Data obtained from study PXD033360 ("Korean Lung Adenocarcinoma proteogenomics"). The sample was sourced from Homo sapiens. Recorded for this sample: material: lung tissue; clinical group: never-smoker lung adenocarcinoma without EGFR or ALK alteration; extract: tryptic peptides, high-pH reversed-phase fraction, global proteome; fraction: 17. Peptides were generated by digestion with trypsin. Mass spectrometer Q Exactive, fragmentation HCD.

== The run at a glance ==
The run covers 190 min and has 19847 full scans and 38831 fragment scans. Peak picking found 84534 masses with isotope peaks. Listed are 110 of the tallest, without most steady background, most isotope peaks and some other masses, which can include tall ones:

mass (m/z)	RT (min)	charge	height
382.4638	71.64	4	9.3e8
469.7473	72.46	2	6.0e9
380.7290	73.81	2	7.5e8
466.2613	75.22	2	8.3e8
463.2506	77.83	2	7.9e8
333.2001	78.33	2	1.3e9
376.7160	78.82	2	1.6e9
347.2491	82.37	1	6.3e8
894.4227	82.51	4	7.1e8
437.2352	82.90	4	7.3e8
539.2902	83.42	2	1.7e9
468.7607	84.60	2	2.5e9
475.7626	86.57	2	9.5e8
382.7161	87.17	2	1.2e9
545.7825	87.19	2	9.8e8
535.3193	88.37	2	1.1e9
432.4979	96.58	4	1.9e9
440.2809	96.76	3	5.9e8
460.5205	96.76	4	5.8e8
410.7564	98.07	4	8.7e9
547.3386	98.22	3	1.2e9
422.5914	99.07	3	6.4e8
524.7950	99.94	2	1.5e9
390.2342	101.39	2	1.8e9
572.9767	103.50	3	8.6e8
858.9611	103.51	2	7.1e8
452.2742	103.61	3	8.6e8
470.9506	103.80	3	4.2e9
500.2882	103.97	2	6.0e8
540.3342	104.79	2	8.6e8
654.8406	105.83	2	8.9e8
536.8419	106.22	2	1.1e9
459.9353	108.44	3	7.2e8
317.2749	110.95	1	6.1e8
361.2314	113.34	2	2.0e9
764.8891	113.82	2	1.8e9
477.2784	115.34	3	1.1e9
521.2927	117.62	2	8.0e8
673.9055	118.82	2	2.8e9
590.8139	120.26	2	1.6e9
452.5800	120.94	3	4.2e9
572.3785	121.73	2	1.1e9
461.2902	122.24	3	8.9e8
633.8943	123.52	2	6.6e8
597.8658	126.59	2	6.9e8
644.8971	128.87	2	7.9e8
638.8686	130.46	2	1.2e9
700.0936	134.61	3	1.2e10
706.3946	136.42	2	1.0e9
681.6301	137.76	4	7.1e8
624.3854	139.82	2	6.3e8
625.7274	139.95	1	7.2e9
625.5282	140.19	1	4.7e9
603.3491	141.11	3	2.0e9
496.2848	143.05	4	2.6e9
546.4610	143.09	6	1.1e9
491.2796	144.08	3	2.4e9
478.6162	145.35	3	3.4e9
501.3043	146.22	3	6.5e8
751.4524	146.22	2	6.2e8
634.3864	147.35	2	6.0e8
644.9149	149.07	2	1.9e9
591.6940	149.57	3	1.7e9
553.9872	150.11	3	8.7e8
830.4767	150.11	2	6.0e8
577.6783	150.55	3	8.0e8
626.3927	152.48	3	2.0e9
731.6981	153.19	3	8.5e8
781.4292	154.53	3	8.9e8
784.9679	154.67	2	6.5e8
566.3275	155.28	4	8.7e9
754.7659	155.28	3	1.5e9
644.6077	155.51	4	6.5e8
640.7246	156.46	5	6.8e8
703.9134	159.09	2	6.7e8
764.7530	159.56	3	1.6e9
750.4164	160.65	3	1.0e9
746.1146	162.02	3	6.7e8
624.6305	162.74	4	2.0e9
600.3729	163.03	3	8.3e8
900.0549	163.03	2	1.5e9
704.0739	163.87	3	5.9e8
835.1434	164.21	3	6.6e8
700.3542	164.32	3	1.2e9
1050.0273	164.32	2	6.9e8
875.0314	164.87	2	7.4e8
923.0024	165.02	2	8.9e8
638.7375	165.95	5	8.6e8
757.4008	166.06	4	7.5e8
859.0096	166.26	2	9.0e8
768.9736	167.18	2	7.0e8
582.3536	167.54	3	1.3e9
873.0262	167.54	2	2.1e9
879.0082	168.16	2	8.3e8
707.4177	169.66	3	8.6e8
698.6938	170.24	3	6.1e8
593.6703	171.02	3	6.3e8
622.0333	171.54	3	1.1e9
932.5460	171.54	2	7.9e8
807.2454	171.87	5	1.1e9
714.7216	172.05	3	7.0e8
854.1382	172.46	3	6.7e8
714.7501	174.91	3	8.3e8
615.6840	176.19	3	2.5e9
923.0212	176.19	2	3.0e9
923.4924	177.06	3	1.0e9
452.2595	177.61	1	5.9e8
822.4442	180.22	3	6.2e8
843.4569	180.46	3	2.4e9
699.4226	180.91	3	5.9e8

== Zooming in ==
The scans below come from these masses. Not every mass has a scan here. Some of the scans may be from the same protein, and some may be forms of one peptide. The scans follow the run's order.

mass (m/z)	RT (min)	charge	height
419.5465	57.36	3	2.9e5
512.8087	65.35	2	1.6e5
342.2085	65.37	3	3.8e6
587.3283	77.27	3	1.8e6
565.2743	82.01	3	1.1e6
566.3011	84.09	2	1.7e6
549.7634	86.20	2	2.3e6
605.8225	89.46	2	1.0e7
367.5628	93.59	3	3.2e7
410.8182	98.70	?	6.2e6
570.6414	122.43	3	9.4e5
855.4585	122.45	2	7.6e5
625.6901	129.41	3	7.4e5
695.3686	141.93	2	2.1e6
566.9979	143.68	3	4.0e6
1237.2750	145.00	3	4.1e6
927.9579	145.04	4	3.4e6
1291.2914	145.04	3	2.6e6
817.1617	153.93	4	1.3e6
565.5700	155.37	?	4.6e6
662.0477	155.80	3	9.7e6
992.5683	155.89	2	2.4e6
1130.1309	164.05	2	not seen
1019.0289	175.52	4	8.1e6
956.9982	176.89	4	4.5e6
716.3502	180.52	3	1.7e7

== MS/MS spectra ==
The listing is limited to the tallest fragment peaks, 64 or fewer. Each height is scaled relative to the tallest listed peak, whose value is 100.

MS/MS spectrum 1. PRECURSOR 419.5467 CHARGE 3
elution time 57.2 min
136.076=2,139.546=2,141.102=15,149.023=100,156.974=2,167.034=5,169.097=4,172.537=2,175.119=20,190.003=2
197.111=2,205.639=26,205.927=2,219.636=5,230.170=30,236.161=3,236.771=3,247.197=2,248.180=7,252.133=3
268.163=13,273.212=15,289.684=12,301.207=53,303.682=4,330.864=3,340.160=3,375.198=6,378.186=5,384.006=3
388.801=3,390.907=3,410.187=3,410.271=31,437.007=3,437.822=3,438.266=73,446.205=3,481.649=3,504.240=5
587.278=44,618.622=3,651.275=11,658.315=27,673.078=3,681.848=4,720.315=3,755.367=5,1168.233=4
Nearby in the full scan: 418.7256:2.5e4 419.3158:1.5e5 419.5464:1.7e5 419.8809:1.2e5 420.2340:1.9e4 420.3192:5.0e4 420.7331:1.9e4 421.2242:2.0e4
Hits:
1. [TMT6plex]-AHPAM[Oxidation]EAER: 99%
Protein: UBA-like domain-containing protein 1 (UBALD1, Q8TB05)
Peak identities:
141.10  int. PA-CO
169.10  int. PA
175.12  y1
219.64  b2++
230.17  cleaved tag
268.16  b3++
273.21  a1
301.21  b1
303.68  b4++
375.20  y3
378.19  y7-CH4SO++
410.19  y7++
410.27  a2
438.27  b2
504.24  y4
587.28  y5-CH4SO
651.28  y5
658.32  y6-CH4SO
755.37  y7-CH4SO

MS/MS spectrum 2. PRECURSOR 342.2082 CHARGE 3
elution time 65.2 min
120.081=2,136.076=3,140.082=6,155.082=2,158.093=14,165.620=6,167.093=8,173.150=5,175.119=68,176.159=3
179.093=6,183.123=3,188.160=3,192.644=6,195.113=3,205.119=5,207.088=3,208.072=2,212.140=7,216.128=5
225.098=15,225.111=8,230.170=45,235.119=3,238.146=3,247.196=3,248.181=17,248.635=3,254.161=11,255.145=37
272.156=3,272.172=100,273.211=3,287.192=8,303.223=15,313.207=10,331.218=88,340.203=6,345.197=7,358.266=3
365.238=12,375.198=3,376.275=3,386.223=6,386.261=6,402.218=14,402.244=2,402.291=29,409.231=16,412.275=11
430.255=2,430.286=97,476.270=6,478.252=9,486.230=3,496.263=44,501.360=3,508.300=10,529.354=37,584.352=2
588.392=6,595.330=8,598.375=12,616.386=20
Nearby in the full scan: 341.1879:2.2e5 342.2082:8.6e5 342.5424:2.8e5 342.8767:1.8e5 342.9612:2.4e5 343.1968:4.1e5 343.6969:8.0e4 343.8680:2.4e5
Hits:
1. [TMT6plex]-TVVSHPR: 99%
Protein: Clustered mitochondria protein homolog (CLUH, O75153)
Peak identities:
158.09  y1-NH3
175.12  y1
205.12  y3++
207.09  int. SH-H2O
225.10  int. SH
230.17  cleaved tag
235.12  int. HP
248.64  y4++
254.16  y2-H2O
255.15  y2-NH3
272.17  y2
303.22  a1
331.22  b1
402.29  a2
409.23  y3
412.28  b2-H2O
430.29  b2
478.25  y4-H2O
496.26  y4
501.36  a3
529.35  b3
588.39  a4
595.33  y5
598.38  b4-H2O
616.39  b4

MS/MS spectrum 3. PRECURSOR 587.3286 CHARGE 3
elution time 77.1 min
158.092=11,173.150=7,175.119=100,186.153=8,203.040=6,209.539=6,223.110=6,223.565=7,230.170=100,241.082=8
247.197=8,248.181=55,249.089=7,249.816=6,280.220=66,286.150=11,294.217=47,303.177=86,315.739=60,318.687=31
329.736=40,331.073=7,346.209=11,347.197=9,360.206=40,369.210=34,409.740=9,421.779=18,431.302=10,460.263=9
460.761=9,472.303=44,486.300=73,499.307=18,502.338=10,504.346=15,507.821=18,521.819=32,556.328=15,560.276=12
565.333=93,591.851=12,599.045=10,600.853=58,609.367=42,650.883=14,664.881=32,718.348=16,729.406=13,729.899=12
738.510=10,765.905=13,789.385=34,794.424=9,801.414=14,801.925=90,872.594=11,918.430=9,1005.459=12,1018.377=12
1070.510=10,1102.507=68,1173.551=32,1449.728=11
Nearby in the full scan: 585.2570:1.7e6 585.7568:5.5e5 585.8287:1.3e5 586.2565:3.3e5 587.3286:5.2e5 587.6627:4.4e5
Hits:
1. [TMT6plex]-K[TMT6plex]APSEASAQEQR: 99%
Protein: rRNA methyltransferase 3, mitochondrial (MRM3, Q9HC36)
Peak identities:
158.09  y1-NH3
175.12  y1
230.17  cleaved tag
286.15  y2-NH3
294.22  b1++
303.18  y2
329.74  b2++
421.78  b4++
486.30  b5++
521.82  b6++
556.33  b7-H2O++
560.28  y4
565.33  b7++
591.85  b8-H2O++
600.85  b8++
664.88  b9++
718.35  y6
729.41  b10++
789.39  y7
918.43  y8
1005.46  y9
1102.51  y10
1173.55  y11

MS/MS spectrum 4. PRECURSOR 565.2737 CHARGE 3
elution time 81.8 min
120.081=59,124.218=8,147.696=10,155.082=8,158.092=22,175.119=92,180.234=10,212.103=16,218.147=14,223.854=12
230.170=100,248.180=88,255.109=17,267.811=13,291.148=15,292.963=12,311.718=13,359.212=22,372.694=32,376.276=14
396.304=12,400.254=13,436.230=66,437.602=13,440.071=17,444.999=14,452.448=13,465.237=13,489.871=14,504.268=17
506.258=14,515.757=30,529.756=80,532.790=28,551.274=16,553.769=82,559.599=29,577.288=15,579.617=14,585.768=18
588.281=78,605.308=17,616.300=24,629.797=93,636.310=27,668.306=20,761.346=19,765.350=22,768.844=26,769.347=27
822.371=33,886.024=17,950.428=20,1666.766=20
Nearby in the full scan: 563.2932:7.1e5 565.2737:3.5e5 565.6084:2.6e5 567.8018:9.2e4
Hits:
1. [TMT6plex]-ENDRQGEAEFNR: 99%
Protein: Alpha-actinin-4 (ACTN4, O43707)
Peak identities:
120.08  F immonium
158.09  y1-NH3
175.12  y1
230.17  cleaved tag
359.21  b1
372.69  b4++
436.23  y3
465.24  b6++
529.76  b7++
553.77  y9++
559.60  p-NH3+++
588.28  b3
629.80  b9++
636.31  y5
668.31  y11++
765.35  y6
822.37  y7
950.43  y8

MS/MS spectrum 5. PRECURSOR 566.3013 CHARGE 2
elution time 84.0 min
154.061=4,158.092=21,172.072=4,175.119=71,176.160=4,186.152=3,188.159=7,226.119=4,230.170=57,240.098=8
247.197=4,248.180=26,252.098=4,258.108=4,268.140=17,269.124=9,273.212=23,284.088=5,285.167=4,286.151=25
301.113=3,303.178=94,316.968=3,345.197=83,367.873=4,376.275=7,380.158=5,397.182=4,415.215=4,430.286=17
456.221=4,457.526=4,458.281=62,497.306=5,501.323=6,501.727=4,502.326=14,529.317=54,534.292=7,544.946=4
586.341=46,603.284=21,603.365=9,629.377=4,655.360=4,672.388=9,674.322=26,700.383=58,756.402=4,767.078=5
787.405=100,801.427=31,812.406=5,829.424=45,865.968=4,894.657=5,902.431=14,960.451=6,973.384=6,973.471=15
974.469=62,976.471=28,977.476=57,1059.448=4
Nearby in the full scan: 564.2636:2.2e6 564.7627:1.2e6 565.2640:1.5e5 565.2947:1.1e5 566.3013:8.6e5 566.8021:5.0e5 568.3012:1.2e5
Hits:
1. [TMT6plex]-DLAGNEQR: 99%
Protein: P2X purinoceptor 4 (P2RX4, Q99571)
Peak identities:
158.09  y1-NH3
172.07  int. GN
175.12  y1
230.17  cleaved tag
240.10  int. EQ-H2O
258.11  int. EQ
285.17  y2-H2O
286.15  y2-NH3
301.11  int. GNE
303.18  y2
345.20  b1
430.29  a2
458.28  b2
501.32  a3
529.32  b3
586.34  b4
603.28  y5
672.39  a5
674.32  y6
700.38  b5
787.41  y7
801.43  a6
812.41  b6-NH3
829.42  b6

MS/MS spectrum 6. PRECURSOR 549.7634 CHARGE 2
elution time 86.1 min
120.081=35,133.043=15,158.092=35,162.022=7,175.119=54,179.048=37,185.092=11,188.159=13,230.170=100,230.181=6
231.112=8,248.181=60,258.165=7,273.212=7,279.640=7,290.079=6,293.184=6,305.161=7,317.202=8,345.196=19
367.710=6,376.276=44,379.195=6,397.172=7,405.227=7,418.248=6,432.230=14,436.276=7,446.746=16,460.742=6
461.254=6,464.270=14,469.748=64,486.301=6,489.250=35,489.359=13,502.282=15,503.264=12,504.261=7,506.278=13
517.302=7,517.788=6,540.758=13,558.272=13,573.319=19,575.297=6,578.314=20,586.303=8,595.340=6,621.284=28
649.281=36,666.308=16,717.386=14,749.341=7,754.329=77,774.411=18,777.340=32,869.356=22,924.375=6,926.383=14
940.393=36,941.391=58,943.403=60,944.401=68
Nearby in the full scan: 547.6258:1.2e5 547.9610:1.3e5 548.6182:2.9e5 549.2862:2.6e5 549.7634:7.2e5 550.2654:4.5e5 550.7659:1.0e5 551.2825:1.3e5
Hits:
1. [TMT6plex]-DSGC[Carbamidomethyl]QFR: 98%
Protein: Calmodulin-regulated spectrin-associated protein 2 (CAMSAP2, Q08AD1)
Peak identities:
120.08  F immonium
133.04  C(cam) immonium
158.09  y1-NH3
175.12  y1
230.17  cleaved tag
305.16  y2-NH3
317.20  a1
345.20  b1
432.23  b2
461.25  a3
489.25  b3
540.76  p-H2O++
621.28  a4
649.28  b4
749.34  a5
754.33  y6
777.34  b5

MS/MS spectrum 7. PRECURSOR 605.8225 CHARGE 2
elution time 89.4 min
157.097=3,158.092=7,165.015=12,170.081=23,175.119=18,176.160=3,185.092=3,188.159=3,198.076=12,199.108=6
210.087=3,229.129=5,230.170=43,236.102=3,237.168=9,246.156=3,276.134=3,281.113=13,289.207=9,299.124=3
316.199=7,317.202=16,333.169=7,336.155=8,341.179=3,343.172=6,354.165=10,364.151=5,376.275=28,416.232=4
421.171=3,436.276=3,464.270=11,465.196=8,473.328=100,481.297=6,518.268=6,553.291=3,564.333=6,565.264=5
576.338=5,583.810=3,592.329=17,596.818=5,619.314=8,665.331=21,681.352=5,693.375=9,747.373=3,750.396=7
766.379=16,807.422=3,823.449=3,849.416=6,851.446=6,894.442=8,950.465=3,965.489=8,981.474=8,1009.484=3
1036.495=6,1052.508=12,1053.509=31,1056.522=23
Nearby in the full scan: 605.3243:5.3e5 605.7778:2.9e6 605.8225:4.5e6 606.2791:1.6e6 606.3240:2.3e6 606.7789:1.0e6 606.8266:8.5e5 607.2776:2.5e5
Hits:
1. [TMT6plex]-SFQTGTNAR: 99%
Protein: Protein transport protein Sec24A (SEC24A, O95486)
Peak identities:
158.09  y1-NH3
175.12  y1
229.13  y2-NH3
230.17  cleaved tag
246.16  y2
289.21  a1
317.20  b1
343.17  y3-NH3
436.28  a2
464.27  b2
518.27  y5
564.33  a3
592.33  b3
596.82  p-H2O++
619.31  y6
693.38  b4
747.37  y7
750.40  b5
823.45  a6
851.45  b6
894.44  y8
965.49  b7

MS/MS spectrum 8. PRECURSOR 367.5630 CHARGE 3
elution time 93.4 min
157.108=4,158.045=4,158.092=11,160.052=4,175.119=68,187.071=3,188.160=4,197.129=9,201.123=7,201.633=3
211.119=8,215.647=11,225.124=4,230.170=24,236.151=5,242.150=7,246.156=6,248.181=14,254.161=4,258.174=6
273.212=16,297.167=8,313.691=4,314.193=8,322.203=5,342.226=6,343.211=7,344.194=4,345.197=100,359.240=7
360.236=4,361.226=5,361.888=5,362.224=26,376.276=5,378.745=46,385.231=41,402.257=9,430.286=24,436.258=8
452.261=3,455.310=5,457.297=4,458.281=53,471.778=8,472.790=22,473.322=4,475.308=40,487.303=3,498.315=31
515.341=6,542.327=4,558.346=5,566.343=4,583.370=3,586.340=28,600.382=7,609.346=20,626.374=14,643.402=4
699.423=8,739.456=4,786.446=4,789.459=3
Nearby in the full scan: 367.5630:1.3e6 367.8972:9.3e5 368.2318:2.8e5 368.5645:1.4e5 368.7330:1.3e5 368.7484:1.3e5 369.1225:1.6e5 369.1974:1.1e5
Hits:
1. [TMT6plex]-DIQLARR: 99%
Protein: Histone H3.1 (H3C1, P68431) (or a close relative)
Peak identities:
157.11  y1-H2O
158.09  y1-NH3
175.12  y1
201.63  y3++
230.17  cleaved tag
242.15  int. IQ
258.17  y4++
313.69  y5-NH3++
314.19  y2-NH3
322.20  y5++
345.20  b1
361.89  p-NH3+++
378.75  y6++
385.23  y3-NH3
402.26  y3
430.29  a2
458.28  b2
498.32  y4-NH3
515.34  y4
558.35  a3
586.34  b3
626.37  y5-NH3
643.40  y5
699.42  b4
739.46  y6-NH3

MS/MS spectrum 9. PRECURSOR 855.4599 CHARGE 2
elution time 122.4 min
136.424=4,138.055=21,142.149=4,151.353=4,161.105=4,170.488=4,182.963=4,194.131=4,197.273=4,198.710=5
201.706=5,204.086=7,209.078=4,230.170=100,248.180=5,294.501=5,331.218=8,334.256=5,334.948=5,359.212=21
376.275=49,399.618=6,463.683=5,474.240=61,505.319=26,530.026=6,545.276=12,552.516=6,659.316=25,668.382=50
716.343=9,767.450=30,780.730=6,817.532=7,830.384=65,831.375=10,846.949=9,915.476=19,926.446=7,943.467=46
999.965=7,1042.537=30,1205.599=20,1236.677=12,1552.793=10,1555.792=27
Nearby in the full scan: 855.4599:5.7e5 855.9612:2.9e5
Hits:
1. [TMT6plex]-EDANGNIVYEK[TMT6plex]: 99%
Protein: Transmembrane glycoprotein NMB (GPNMB, Q14956)
Peak identities:
230.17  cleaved tag
331.22  a1
359.21  b1
376.28  y1
474.24  b2
505.32  y2
545.28  b3
659.32  b4
668.38  y3
716.34  b5
767.45  y4
830.38  b6
846.95  p-NH3++
915.48  a7
926.45  b7-NH3
943.47  b7
1042.54  b8
1205.60  b9
1236.68  y9

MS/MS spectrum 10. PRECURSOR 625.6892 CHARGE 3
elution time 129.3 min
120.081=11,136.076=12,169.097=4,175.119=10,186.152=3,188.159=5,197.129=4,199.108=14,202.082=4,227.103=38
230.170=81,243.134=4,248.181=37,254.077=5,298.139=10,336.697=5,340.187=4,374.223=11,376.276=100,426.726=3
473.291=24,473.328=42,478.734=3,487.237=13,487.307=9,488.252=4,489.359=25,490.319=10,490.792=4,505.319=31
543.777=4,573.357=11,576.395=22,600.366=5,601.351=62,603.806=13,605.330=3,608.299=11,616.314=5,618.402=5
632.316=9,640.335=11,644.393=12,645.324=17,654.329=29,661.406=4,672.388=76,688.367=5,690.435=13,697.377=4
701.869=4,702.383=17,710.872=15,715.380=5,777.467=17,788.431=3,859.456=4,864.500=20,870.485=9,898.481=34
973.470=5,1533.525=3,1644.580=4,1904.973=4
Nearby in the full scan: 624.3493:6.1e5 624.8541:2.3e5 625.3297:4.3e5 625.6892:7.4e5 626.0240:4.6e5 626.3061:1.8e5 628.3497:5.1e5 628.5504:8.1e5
Hits:
1. [TMT6plex]-GSVQAPEISSNSIK[TMT6plex]: 99%
Protein: Histone-lysine N-methyltransferase SETD2 (SETD2, Q9BYW2)
Peak identities:
169.10  int. AP
199.11  int. PE-CO
202.08  int. SN
227.10  int. PE
230.17  cleaved tag
243.13  int. EI
298.14  int. APE
340.19  int. PEI
374.22  b2
376.28  y1
473.29  b3
489.36  y2
573.36  a4
576.40  y3
601.35  b4
644.39  a5
672.39  b5
690.44  y4
777.47  y5
864.50  y6
870.49  a7
898.48  b7

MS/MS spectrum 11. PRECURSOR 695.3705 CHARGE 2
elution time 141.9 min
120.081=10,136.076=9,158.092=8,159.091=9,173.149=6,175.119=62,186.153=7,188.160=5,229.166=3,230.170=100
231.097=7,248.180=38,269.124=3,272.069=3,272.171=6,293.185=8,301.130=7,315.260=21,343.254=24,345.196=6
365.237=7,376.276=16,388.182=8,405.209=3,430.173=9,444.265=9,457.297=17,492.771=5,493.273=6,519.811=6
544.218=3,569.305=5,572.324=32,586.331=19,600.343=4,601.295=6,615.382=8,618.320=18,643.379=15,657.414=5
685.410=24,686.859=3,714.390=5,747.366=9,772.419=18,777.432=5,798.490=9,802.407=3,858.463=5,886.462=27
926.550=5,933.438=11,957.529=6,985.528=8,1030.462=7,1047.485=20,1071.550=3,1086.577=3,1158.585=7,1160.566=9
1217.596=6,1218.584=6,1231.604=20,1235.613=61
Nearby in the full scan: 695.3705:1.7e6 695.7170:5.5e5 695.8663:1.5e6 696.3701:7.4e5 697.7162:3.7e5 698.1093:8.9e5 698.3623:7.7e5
Hits:
1. [TMT6plex]-INWENVTER: 99%
Protein: Superoxide dismutase [Mn], mitochondrial (SOD2, P04179)
Peak identities:
158.09  y1-NH3
159.09  W immonium
175.12  y1
230.17  cleaved tag
315.26  a1
343.25  b1
388.18  y3-NH3
405.21  y3
430.17  int. NWE
457.30  b2
544.22  int. NWEN
601.30  y5-NH3
615.38  a3
618.32  y5
643.38  b3
686.86  p-NH3++
747.37  y6
772.42  b4
858.46  a5
886.46  b5
933.44  y7
957.53  a6
985.53  b6
1030.46  y8-NH3
1047.49  y8
1086.58  b7

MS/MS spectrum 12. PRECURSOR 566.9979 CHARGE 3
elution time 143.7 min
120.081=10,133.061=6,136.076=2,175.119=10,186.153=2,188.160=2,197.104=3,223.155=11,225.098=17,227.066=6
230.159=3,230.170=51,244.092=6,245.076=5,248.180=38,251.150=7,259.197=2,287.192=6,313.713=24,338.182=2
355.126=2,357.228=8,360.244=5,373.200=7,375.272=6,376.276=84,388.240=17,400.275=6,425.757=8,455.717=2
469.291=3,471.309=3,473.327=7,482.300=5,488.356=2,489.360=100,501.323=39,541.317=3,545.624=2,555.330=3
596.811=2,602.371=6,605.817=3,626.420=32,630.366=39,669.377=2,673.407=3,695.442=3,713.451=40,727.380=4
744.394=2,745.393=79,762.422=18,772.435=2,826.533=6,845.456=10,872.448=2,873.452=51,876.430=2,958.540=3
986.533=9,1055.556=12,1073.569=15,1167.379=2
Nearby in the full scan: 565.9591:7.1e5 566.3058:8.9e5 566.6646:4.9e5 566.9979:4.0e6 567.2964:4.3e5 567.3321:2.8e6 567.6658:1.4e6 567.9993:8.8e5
Hits:
1. [TMT6plex]-GTLEDQLSHLK[TMT6plex]: 99%
Protein: Alpha-actinin-4 (ACTN4, O43707)
Peak identities:
197.10  int. SH-CO
223.16  int. HL-CO
225.10  int. SH
227.07  int. ED-H2O
230.17  cleaved tag
244.09  int. DQ
245.08  int. ED
251.15  int. HL
259.20  a1
287.19  b1
313.71  y3++
338.18  int. LSH
357.23  y4++
360.24  a2
376.28  y1
388.24  b2
469.29  y6-NH3++
473.33  a3
489.36  y2
501.32  b3
596.81  b9-H2O++
602.37  a4
605.82  b9++
626.42  y3
630.37  b4
695.44  y4-H2O
713.45  y4
727.38  b5-H2O
745.39  b5
826.53  y5
845.46  a6
873.45  b6
958.54  a7
986.53  b7
1055.56  b8-H2O
1073.57  b8

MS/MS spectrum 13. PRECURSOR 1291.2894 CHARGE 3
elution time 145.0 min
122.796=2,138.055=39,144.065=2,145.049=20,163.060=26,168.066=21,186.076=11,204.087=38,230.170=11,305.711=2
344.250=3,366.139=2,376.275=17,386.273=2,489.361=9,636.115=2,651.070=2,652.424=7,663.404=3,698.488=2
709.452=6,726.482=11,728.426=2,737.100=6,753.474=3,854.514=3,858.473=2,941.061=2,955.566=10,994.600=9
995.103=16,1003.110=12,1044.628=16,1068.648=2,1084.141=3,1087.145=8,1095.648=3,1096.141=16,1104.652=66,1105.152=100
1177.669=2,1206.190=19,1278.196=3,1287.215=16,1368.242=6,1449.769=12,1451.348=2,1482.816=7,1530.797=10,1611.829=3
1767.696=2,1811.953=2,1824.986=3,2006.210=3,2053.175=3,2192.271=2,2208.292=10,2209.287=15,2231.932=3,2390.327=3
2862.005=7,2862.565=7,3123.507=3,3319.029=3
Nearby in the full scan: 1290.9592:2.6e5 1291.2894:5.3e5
Hits:
1. [TMT6plex]-RNILPNITTTYLK[TMT6plex] with an N-glycan of about 1865 Da, composition not settled, taking the precursor as the M+2 isotope peak: 90%
Protein: P2X purinoceptor 4 (P2RX4, Q99571)
Peak identities:
138.06  oxonium HexNAc fragment
144.07  oxonium HexNAc fragment
168.07  oxonium HexNAc-2H2O
186.08  oxonium HexNAc-H2O
204.09  oxonium HexNAc
230.17  cleaved tag
366.14  oxonium HexHexNAc
376.28  y1
386.27  b1
489.36  y2
652.42  y3
698.49  a4
709.45  b4-NH3
726.48  b4
753.47  y4
854.51  y5
858.47  Y3+++
955.57  y6
1003.11  Y0++
1068.65  y7
1104.65  Y1++
1105.15  Y1++ isotope
1206.19  Y2++
1287.22  Y3++
1368.24  Y4++
2208.29  Y1
2209.29  Y1 isotope

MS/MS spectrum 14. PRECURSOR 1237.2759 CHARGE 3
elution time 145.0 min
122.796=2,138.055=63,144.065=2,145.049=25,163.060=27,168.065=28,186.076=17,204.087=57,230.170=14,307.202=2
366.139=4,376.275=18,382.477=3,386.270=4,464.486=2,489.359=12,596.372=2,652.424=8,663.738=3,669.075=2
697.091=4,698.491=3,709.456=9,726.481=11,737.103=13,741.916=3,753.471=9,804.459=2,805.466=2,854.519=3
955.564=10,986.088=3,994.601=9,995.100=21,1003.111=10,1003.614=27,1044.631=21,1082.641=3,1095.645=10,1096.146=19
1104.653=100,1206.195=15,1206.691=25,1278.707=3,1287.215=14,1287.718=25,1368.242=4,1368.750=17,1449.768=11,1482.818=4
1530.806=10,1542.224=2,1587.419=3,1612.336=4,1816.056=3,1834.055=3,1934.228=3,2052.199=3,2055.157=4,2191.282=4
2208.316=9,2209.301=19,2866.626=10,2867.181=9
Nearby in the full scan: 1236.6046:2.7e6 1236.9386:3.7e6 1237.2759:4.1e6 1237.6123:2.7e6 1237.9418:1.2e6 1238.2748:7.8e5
Hits:
1. [TMT6plex]-RNILPN[Glycan:HexNAc2Hex8]ITTTYLK[TMT6plex] isolated at M+2: 90%
Protein: P2X purinoceptor 4 (P2RX4, Q99571)
Peak identities:
138.06  oxonium HexNAc fragment
144.07  oxonium HexNAc fragment
168.07  oxonium HexNAc-2H2O
186.08  oxonium HexNAc-H2O
204.09  oxonium HexNAc
230.17  cleaved tag
307.20  b3++
366.14  oxonium HexHexNAc
376.28  y1
386.27  b1
489.36  y2
596.37  b3-NH3
652.42  y3
669.08  Y0+++
698.49  a4
709.46  b4-NH3
726.48  b4
753.47  y4
804.46  Y2+++
854.52  y5
955.56  y6
1003.11  Y0++
1003.61  Y0++ isotope
1104.65  Y1++
1206.20  Y2++
1206.69  Y2++ isotope
1287.22  Y3++
1287.72  Y3++ isotope
1368.24  Y4++
1368.75  Y4++ isotope

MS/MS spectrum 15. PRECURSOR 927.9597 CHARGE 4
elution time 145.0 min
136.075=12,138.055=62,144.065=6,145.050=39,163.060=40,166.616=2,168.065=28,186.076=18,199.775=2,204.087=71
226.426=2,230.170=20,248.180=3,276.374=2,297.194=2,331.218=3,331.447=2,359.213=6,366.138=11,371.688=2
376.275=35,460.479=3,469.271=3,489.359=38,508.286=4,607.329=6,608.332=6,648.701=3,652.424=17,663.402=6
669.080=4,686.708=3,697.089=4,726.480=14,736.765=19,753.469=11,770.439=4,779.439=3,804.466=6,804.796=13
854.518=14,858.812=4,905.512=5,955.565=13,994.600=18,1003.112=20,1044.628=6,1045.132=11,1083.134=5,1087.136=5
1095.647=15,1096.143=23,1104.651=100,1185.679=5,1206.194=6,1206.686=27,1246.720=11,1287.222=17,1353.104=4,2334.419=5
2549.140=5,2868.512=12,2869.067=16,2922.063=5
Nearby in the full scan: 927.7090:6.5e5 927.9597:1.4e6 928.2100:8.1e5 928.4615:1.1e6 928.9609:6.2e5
Hits:
1. [TMT6plex]-RNILPN[Glycan:HexNAc2Hex8]ITTTYLK[TMT6plex] isolated at M+1: 90%
Protein: P2X purinoceptor 4 (P2RX4, Q99571)
Peak identities:
136.08  Y immonium
138.06  oxonium HexNAc fragment
144.07  oxonium HexNAc fragment
168.07  oxonium HexNAc-2H2O
186.08  oxonium HexNAc-H2O
204.09  oxonium HexNAc
230.17  cleaved tag
366.14  oxonium HexHexNAc
376.28  y1
489.36  y2
652.42  y3
669.08  Y0+++
726.48  b4
736.77  Y1+++
753.47  y4
804.47  Y2+++
804.80  Y2+++ isotope
854.52  y5
955.57  y6
1003.11  Y0++
1104.65  Y1++
1206.19  Y2++
1206.69  Y2++ isotope
1287.22  Y3++

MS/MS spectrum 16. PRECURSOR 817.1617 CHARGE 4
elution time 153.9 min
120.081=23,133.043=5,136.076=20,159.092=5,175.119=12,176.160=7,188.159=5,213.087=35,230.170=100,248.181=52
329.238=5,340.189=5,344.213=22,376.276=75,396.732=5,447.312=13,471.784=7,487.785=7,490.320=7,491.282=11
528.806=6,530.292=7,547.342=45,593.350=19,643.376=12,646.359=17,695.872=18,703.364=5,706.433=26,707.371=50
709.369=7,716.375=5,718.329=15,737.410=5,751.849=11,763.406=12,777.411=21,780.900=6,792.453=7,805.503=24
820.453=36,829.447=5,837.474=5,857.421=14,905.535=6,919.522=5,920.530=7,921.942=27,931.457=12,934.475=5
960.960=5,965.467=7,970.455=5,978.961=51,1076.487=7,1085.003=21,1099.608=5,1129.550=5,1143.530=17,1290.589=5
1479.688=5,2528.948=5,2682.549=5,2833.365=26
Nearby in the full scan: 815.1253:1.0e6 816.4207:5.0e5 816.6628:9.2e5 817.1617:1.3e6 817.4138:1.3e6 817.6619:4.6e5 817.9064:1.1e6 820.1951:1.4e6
Hits:
1. [TMT6plex]-NWISQLQM[Oxidation]HAYC[Carbamidomethyl]ENPDIVLC[Carbamidomethyl]GNK[TMT6plex] isolated at M+1: 70%
2. [TMT6plex]-NWISQLQMHAYC[Carbamidomethyl]ENP[Oxidation]DIVLC[Carbamidomethyl]GNK[TMT6plex] isolated at M+1: 15%
The fragments leave the site open.
Protein: Ras-related protein Rab-27A (RAB27A, P51159)
Peak identities (best match):
133.04  C(cam) immonium
136.08  Y immonium
159.09  W immonium
230.17  cleaved tag
344.21  b1
376.28  y1
490.32  y2
530.29  b2
547.34  y3
643.38  b3
707.37  y4
820.45  y5
919.52  y6
920.53  y6 isotope
1099.61  b7

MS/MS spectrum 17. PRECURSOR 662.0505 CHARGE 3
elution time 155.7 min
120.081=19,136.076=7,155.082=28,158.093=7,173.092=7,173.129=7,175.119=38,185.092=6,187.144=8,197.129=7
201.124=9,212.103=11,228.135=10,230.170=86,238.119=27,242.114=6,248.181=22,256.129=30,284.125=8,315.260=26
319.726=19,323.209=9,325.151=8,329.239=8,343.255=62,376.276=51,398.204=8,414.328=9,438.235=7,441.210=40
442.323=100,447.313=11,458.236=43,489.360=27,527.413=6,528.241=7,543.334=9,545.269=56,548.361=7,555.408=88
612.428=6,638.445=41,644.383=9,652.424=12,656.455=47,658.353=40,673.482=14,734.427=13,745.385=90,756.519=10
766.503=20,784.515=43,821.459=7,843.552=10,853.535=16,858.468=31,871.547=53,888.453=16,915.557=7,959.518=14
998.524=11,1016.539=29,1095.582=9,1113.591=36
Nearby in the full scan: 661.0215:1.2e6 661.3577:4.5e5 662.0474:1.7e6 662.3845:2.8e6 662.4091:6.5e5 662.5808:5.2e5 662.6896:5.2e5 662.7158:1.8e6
Hits:
1. [TMT6plex]-IVLTQSPGTLSLSPGER: 99%
Protein: Immunoglobulin kappa variable 3-20 (IGKV3-20, P01619)
Peak identities:
155.08  int. PG
158.09  y1-NH3
173.13  int. LS-CO
175.12  y1
185.09  int. SP
201.12  int. LS
230.17  cleaved tag
238.12  int. PGT-H2O
242.11  int. SPG
256.13  int. PGT
284.13  int. PGE
315.26  a1
343.26  b1
414.33  a2
441.21  y4-NH3
442.32  b2
458.24  y4
527.41  a3
528.24  y5-NH3
545.27  y5
555.41  b3
638.45  b4-H2O
656.46  b4
658.35  y6
745.39  y7
756.52  a5
766.50  b5-H2O
784.52  b5
843.55  a6
853.54  b6-H2O
858.47  y8
871.55  b6
959.52  y9
998.52  y10-H2O
1016.54  y10
1095.58  y11-H2O
1113.59  y11

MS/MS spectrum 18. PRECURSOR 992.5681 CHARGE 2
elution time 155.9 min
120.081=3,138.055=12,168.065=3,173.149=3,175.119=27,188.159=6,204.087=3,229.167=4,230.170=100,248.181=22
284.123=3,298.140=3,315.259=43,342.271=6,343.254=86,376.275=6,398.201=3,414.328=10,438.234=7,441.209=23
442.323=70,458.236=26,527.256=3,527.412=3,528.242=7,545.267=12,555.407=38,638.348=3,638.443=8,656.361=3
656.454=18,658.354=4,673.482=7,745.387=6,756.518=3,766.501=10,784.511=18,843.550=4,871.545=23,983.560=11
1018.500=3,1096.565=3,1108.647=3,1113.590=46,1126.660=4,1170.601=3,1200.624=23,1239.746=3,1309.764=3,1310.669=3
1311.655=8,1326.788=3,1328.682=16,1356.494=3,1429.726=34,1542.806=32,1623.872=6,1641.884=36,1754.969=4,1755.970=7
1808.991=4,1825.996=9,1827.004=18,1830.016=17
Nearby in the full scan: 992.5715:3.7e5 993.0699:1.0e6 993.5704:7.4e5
Same neutral mass as scan 17, at another charge and at about the same time. Shared peaks include that scan's b5, b6, y1, y4, y5, y6, y7 and y11.
Hits:
1. [TMT6plex]-IVLTQSPGTLSLSPGER: 99%
Protein: Immunoglobulin kappa variable 3-20 (IGKV3-20, P01619)
Peak identities:
175.12  y1
230.17  cleaved tag
284.12  int. PGE
315.26  a1
343.25  b1
414.33  a2
441.21  y4-NH3
442.32  b2
458.24  y4
527.26  y5-H2O
527.41  a3
528.24  y5-NH3
545.27  y5
555.41  b3
638.44  b4-H2O
656.45  b4
658.35  y6
745.39  y7
756.52  a5
766.50  b5-H2O
784.51  b5
843.55  a6
871.55  b6
983.56  p-H2O++
1096.57  y11-NH3
1108.65  b9-H2O
1113.59  y11
1126.66  b9
1200.62  y12
1239.75  b10
1309.76  b11-NH3
1310.67  y13-H2O
1311.66  y13-NH3
1326.79  b11
1328.68  y13
1429.73  y14
1542.81  y15
1623.87  y16-H2O
1641.88  y16

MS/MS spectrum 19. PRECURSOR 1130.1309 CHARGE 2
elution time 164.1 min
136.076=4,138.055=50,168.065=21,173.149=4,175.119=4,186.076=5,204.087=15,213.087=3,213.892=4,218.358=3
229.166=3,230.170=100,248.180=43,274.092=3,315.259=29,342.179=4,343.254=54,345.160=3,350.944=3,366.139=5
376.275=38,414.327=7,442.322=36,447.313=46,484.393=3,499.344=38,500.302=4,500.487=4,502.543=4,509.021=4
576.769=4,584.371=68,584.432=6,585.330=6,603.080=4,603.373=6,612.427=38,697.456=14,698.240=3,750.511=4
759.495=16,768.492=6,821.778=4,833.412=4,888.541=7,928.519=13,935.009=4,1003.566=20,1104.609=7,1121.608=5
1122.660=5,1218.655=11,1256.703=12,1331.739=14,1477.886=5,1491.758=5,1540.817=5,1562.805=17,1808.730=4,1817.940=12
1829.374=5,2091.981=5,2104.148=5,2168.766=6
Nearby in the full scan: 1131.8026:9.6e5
Hits:
1. [TMT6plex]-LVGLFEDTNLC[Carbamidomethyl]AIHAK[TMT6plex]: 99%
Protein: Histone H3.1 (H3C1, P68431) (or a close relative)
Peak identities:
230.17  cleaved tag
315.26  a1
343.25  b1
345.16  int. LC[Carbamidomethyl]A
376.28  y1
414.33  a2
442.32  b2
447.31  y2
499.34  b3
584.37  y3
584.43  a4
612.43  b4
697.46  y4
759.50  b5
768.49  y5
888.54  b6
928.52  y6
1003.57  b7
1104.61  b8
1121.61  p-NH3++
1218.66  b9
1256.70  y9
1331.74  b10
1491.76  b11
1562.81  b12
1817.94  y14

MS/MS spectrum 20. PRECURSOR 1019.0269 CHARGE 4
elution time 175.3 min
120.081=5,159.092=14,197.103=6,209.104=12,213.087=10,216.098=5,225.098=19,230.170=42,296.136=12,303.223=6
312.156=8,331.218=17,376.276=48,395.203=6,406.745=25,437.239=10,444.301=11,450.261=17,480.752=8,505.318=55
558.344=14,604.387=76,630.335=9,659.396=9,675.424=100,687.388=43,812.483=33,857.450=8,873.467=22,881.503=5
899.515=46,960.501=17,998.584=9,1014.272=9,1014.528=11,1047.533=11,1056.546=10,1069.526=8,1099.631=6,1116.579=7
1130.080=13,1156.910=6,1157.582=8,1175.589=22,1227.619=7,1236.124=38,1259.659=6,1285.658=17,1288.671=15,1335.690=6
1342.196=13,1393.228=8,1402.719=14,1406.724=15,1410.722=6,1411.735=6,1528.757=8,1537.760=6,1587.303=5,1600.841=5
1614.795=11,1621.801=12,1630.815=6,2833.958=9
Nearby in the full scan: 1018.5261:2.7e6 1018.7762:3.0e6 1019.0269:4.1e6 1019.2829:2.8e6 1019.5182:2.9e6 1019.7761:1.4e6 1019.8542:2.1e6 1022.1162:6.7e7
Hits:
1. [TMT6plex]-TLNEWSSQINPDLVREFPDVLEC[Carbamidomethyl]TVSHAVEK[TMT6plex] isolated at M+2: 99%
Protein: Glutamate--cysteine ligase regulatory subunit (GCLM, P48507)
Peak identities:
120.08  F immonium
159.09  W immonium
197.10  int. SH-CO
209.10  int. HA
213.09  int. PD
216.10  int. SQ
225.10  int. SH
230.17  cleaved tag
296.14  int. SHA
303.22  a1
312.16  int. PDV
331.22  b1
376.28  y1
395.20  int. VSHA
406.75  y5++
444.30  b2
450.26  y6++
505.32  y2
558.34  b3
604.39  y3
630.34  y9++
659.40  a4
675.42  y4
687.39  b4
812.48  y5
873.47  b5
881.50  y6-H2O
899.52  y6
960.50  b6
998.58  y7
1014.27  p-NH3++++
1014.53  p-NH3++++ isotope
1047.53  b7
1056.55  b16++
1099.63  y8
1130.08  b17++
1157.58  b8-H2O
1175.59  b8
1227.62  b19-NH3++
1236.12  b19++
1259.66  y9
1285.66  b20++
1288.67  b9
1342.20  b21++
1402.72  b10
1406.72  b22++
1528.76  b24-NH3++
1614.80  b12
1621.80  b26-NH3++

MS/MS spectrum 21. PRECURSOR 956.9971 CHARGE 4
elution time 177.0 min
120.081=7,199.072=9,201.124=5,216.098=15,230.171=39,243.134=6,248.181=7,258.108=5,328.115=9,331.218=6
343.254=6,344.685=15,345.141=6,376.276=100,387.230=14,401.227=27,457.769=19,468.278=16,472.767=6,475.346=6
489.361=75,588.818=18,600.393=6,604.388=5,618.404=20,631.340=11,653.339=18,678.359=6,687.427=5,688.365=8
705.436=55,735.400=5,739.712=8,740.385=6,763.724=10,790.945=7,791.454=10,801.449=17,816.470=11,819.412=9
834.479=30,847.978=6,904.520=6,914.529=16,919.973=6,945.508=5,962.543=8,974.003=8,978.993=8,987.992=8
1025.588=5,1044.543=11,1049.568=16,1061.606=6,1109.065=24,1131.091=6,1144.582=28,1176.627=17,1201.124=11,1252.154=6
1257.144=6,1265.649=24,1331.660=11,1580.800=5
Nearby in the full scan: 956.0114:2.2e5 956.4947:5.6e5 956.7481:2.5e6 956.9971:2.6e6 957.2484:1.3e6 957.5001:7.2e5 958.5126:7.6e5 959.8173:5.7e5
Hits:
1. [TMT6plex]-THYGLLFDEFQGLSHLEALEMLSQESEIK[TMT6plex] isolated at M+2: 99%
Protein: Protein FAM114A2 (FAM114A2, Q9NRY5)
Peak identities:
120.08  F immonium
201.12  int. LS
216.10  int. SQ
230.17  cleaved tag
243.13  int. LE
258.11  int. QE
331.22  b1
344.69  b4++
345.14  int. SQE
376.28  y1
401.23  b5++
457.77  b6++
468.28  b2
472.77  y6-H2O++
489.36  y2
588.82  b8++
600.39  y3-H2O
618.40  y3
631.34  b3
653.34  b9++
687.43  y4-H2O
688.37  b4
705.44  y4
739.71  b17+++
801.45  b5
816.47  y5-H2O
819.41  b12++
834.48  y5
914.53  b6
945.51  y6-NH3
962.54  y6
978.99  b15-H2O++
987.99  b15++
1044.54  b16++
1049.57  y7
1061.61  b7
1109.07  b17++
1144.58  b18++
1176.63  b8
1201.12  b19++
1257.14  b20-NH3++
1265.65  b20++
1580.80  b11

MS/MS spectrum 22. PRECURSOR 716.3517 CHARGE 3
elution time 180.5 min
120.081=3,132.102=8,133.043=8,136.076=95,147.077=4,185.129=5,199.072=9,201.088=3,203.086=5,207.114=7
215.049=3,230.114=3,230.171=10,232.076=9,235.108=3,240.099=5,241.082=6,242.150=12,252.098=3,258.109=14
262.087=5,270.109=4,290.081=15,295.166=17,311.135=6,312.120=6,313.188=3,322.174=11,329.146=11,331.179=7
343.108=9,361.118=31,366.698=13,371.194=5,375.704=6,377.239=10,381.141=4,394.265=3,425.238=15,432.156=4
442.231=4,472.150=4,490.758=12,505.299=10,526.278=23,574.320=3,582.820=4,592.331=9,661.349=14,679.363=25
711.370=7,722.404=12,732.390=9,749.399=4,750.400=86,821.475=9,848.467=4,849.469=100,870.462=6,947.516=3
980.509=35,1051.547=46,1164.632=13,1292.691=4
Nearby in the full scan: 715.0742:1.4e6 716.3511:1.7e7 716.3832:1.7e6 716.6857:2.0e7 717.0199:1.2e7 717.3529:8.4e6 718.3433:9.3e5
Hits:
1. [TMT6plex]-FQSSAVMALQEAC[Carbamidomethyl]EAYL: 99%
Protein: Histone H3.1 (H3C1, P68431)
Peak identities:
120.08  F immonium
132.10  y1
133.04  C(cam) immonium
136.08  Y immonium
185.13  int. AL
201.09  int. EA
203.09  int. MA
207.11  int. AY-CO
230.11  int. QE-CO
230.17  cleaved tag
232.08  int. AC[Carbamidomethyl]
235.11  int. AY
240.10  int. QE-H2O
242.15  int. LQ
258.11  int. QE
262.09  int. C[Carbamidomethyl]E-CO
290.08  int. C[Carbamidomethyl]E
295.17  y2
311.14  int. QEA-H2O
313.19  int. ALQ
329.15  int. QEA
343.11  int. EAC[Carbamidomethyl]-H2O
361.12  int. EAC[Carbamidomethyl]
371.19  int. LQE
377.24  b1
432.16  int. AC[Carbamidomethyl]EA
442.23  int. ALQE
505.30  b2
574.32  b3-H2O
592.33  b3
661.35  b4-H2O
679.36  b4
722.40  a5
732.39  b5-H2O
750.40  b5
821.48  a6
849.47  b6
980.51  b7
1051.55  b8
1164.63  b9
1292.69  b10

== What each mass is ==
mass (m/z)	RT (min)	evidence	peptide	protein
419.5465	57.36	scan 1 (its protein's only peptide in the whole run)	[TMT6plex]-AHPAM[Oxidation]EAER	UBALD1 (rests on one peptide)
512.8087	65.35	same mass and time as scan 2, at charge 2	[TMT6plex]-TVVSHPR	CLUH
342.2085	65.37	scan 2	[TMT6plex]-TVVSHPR	CLUH
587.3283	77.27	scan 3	[TMT6plex]-K[TMT6plex]APSEASAQEQR	MRM3
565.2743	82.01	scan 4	[TMT6plex]-ENDRQGEAEFNR	ACTN4
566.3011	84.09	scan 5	[TMT6plex]-DLAGNEQR	P2RX4
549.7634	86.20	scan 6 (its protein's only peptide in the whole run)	[TMT6plex]-DSGC[Carbamidomethyl]QFR	CAMSAP2 (rests on one peptide)
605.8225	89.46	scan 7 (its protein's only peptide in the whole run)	[TMT6plex]-SFQTGTNAR	SEC24A (rests on one peptide)
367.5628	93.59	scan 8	[TMT6plex]-DIQLARR	H3C1 (or a close relative)
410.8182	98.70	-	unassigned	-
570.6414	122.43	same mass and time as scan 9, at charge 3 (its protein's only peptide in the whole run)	[TMT6plex]-EDANGNIVYEK[TMT6plex]	GPNMB (rests on one peptide)
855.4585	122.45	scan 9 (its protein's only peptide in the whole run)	[TMT6plex]-EDANGNIVYEK[TMT6plex]	GPNMB (rests on one peptide)
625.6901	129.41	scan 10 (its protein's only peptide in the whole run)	[TMT6plex]-GSVQAPEISSNSIK[TMT6plex]	SETD2 (rests on one peptide)
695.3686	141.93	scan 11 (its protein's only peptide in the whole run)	[TMT6plex]-INWENVTER	SOD2 (rests on one peptide)
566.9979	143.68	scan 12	[TMT6plex]-GTLEDQLSHLK[TMT6plex]	ACTN4
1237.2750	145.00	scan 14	[TMT6plex]-RNILPN[Glycan:HexNAc2Hex8]ITTTYLK[TMT6plex] isolated at M+2	P2RX4
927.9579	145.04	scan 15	[TMT6plex]-RNILPN[Glycan:HexNAc2Hex8]ITTTYLK[TMT6plex] isolated at M+1	P2RX4
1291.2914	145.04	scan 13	[TMT6plex]-RNILPNITTTYLK[TMT6plex] with an N-glycan of about 1865 Da, composition not settled, taking the precursor as the M+2 isotope peak	P2RX4
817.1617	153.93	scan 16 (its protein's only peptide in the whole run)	[TMT6plex]-NWISQLQM[Oxidation]HAYC[Carbamidomethyl]ENPDIVLC[Carbamidomethyl]GNK[TMT6plex] isolated at M+1 (site uncertain)	RAB27A (rests on one peptide)
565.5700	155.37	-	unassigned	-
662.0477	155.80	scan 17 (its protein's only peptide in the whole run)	[TMT6plex]-IVLTQSPGTLSLSPGER	IGKV3-20 (rests on one peptide)
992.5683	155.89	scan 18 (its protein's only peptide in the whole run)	[TMT6plex]-IVLTQSPGTLSLSPGER	IGKV3-20 (rests on one peptide)
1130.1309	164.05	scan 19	[TMT6plex]-LVGLFEDTNLC[Carbamidomethyl]AIHAK[TMT6plex]	H3C1 (or a close relative)
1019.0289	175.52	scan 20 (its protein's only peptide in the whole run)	[TMT6plex]-TLNEWSSQINPDLVREFPDVLEC[Carbamidomethyl]TVSHAVEK[TMT6plex] isolated at M+2	GCLM (rests on one peptide)
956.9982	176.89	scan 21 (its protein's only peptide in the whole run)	[TMT6plex]-THYGLLFDEFQGLSHLEALEMLSQESEIK[TMT6plex] isolated at M+2	FAM114A2 (rests on one peptide)
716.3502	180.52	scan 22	[TMT6plex]-FQSSAVMALQEAC[Carbamidomethyl]EAYL	H3C1

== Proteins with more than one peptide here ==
- Scans 4 and 12: 2 peptides of Alpha-actinin-4 (ACTN4, O43707). These scans cover residues 681-691 and 802-813 of its 911 residues.
- Scans 5, 13, 14 and 15: 2 peptides of P2X purinoceptor 4 (P2RX4, Q99571). These scans cover residues 203-215 and 302-309 of its 388 residues.
- Scans 8, 19 and 22: 3 peptides of Histone H3.1 (H3C1, P68431). These scans cover residues 85-116 and 124-130 of its 136 residues. 2 of the peptides could also come from a close relative.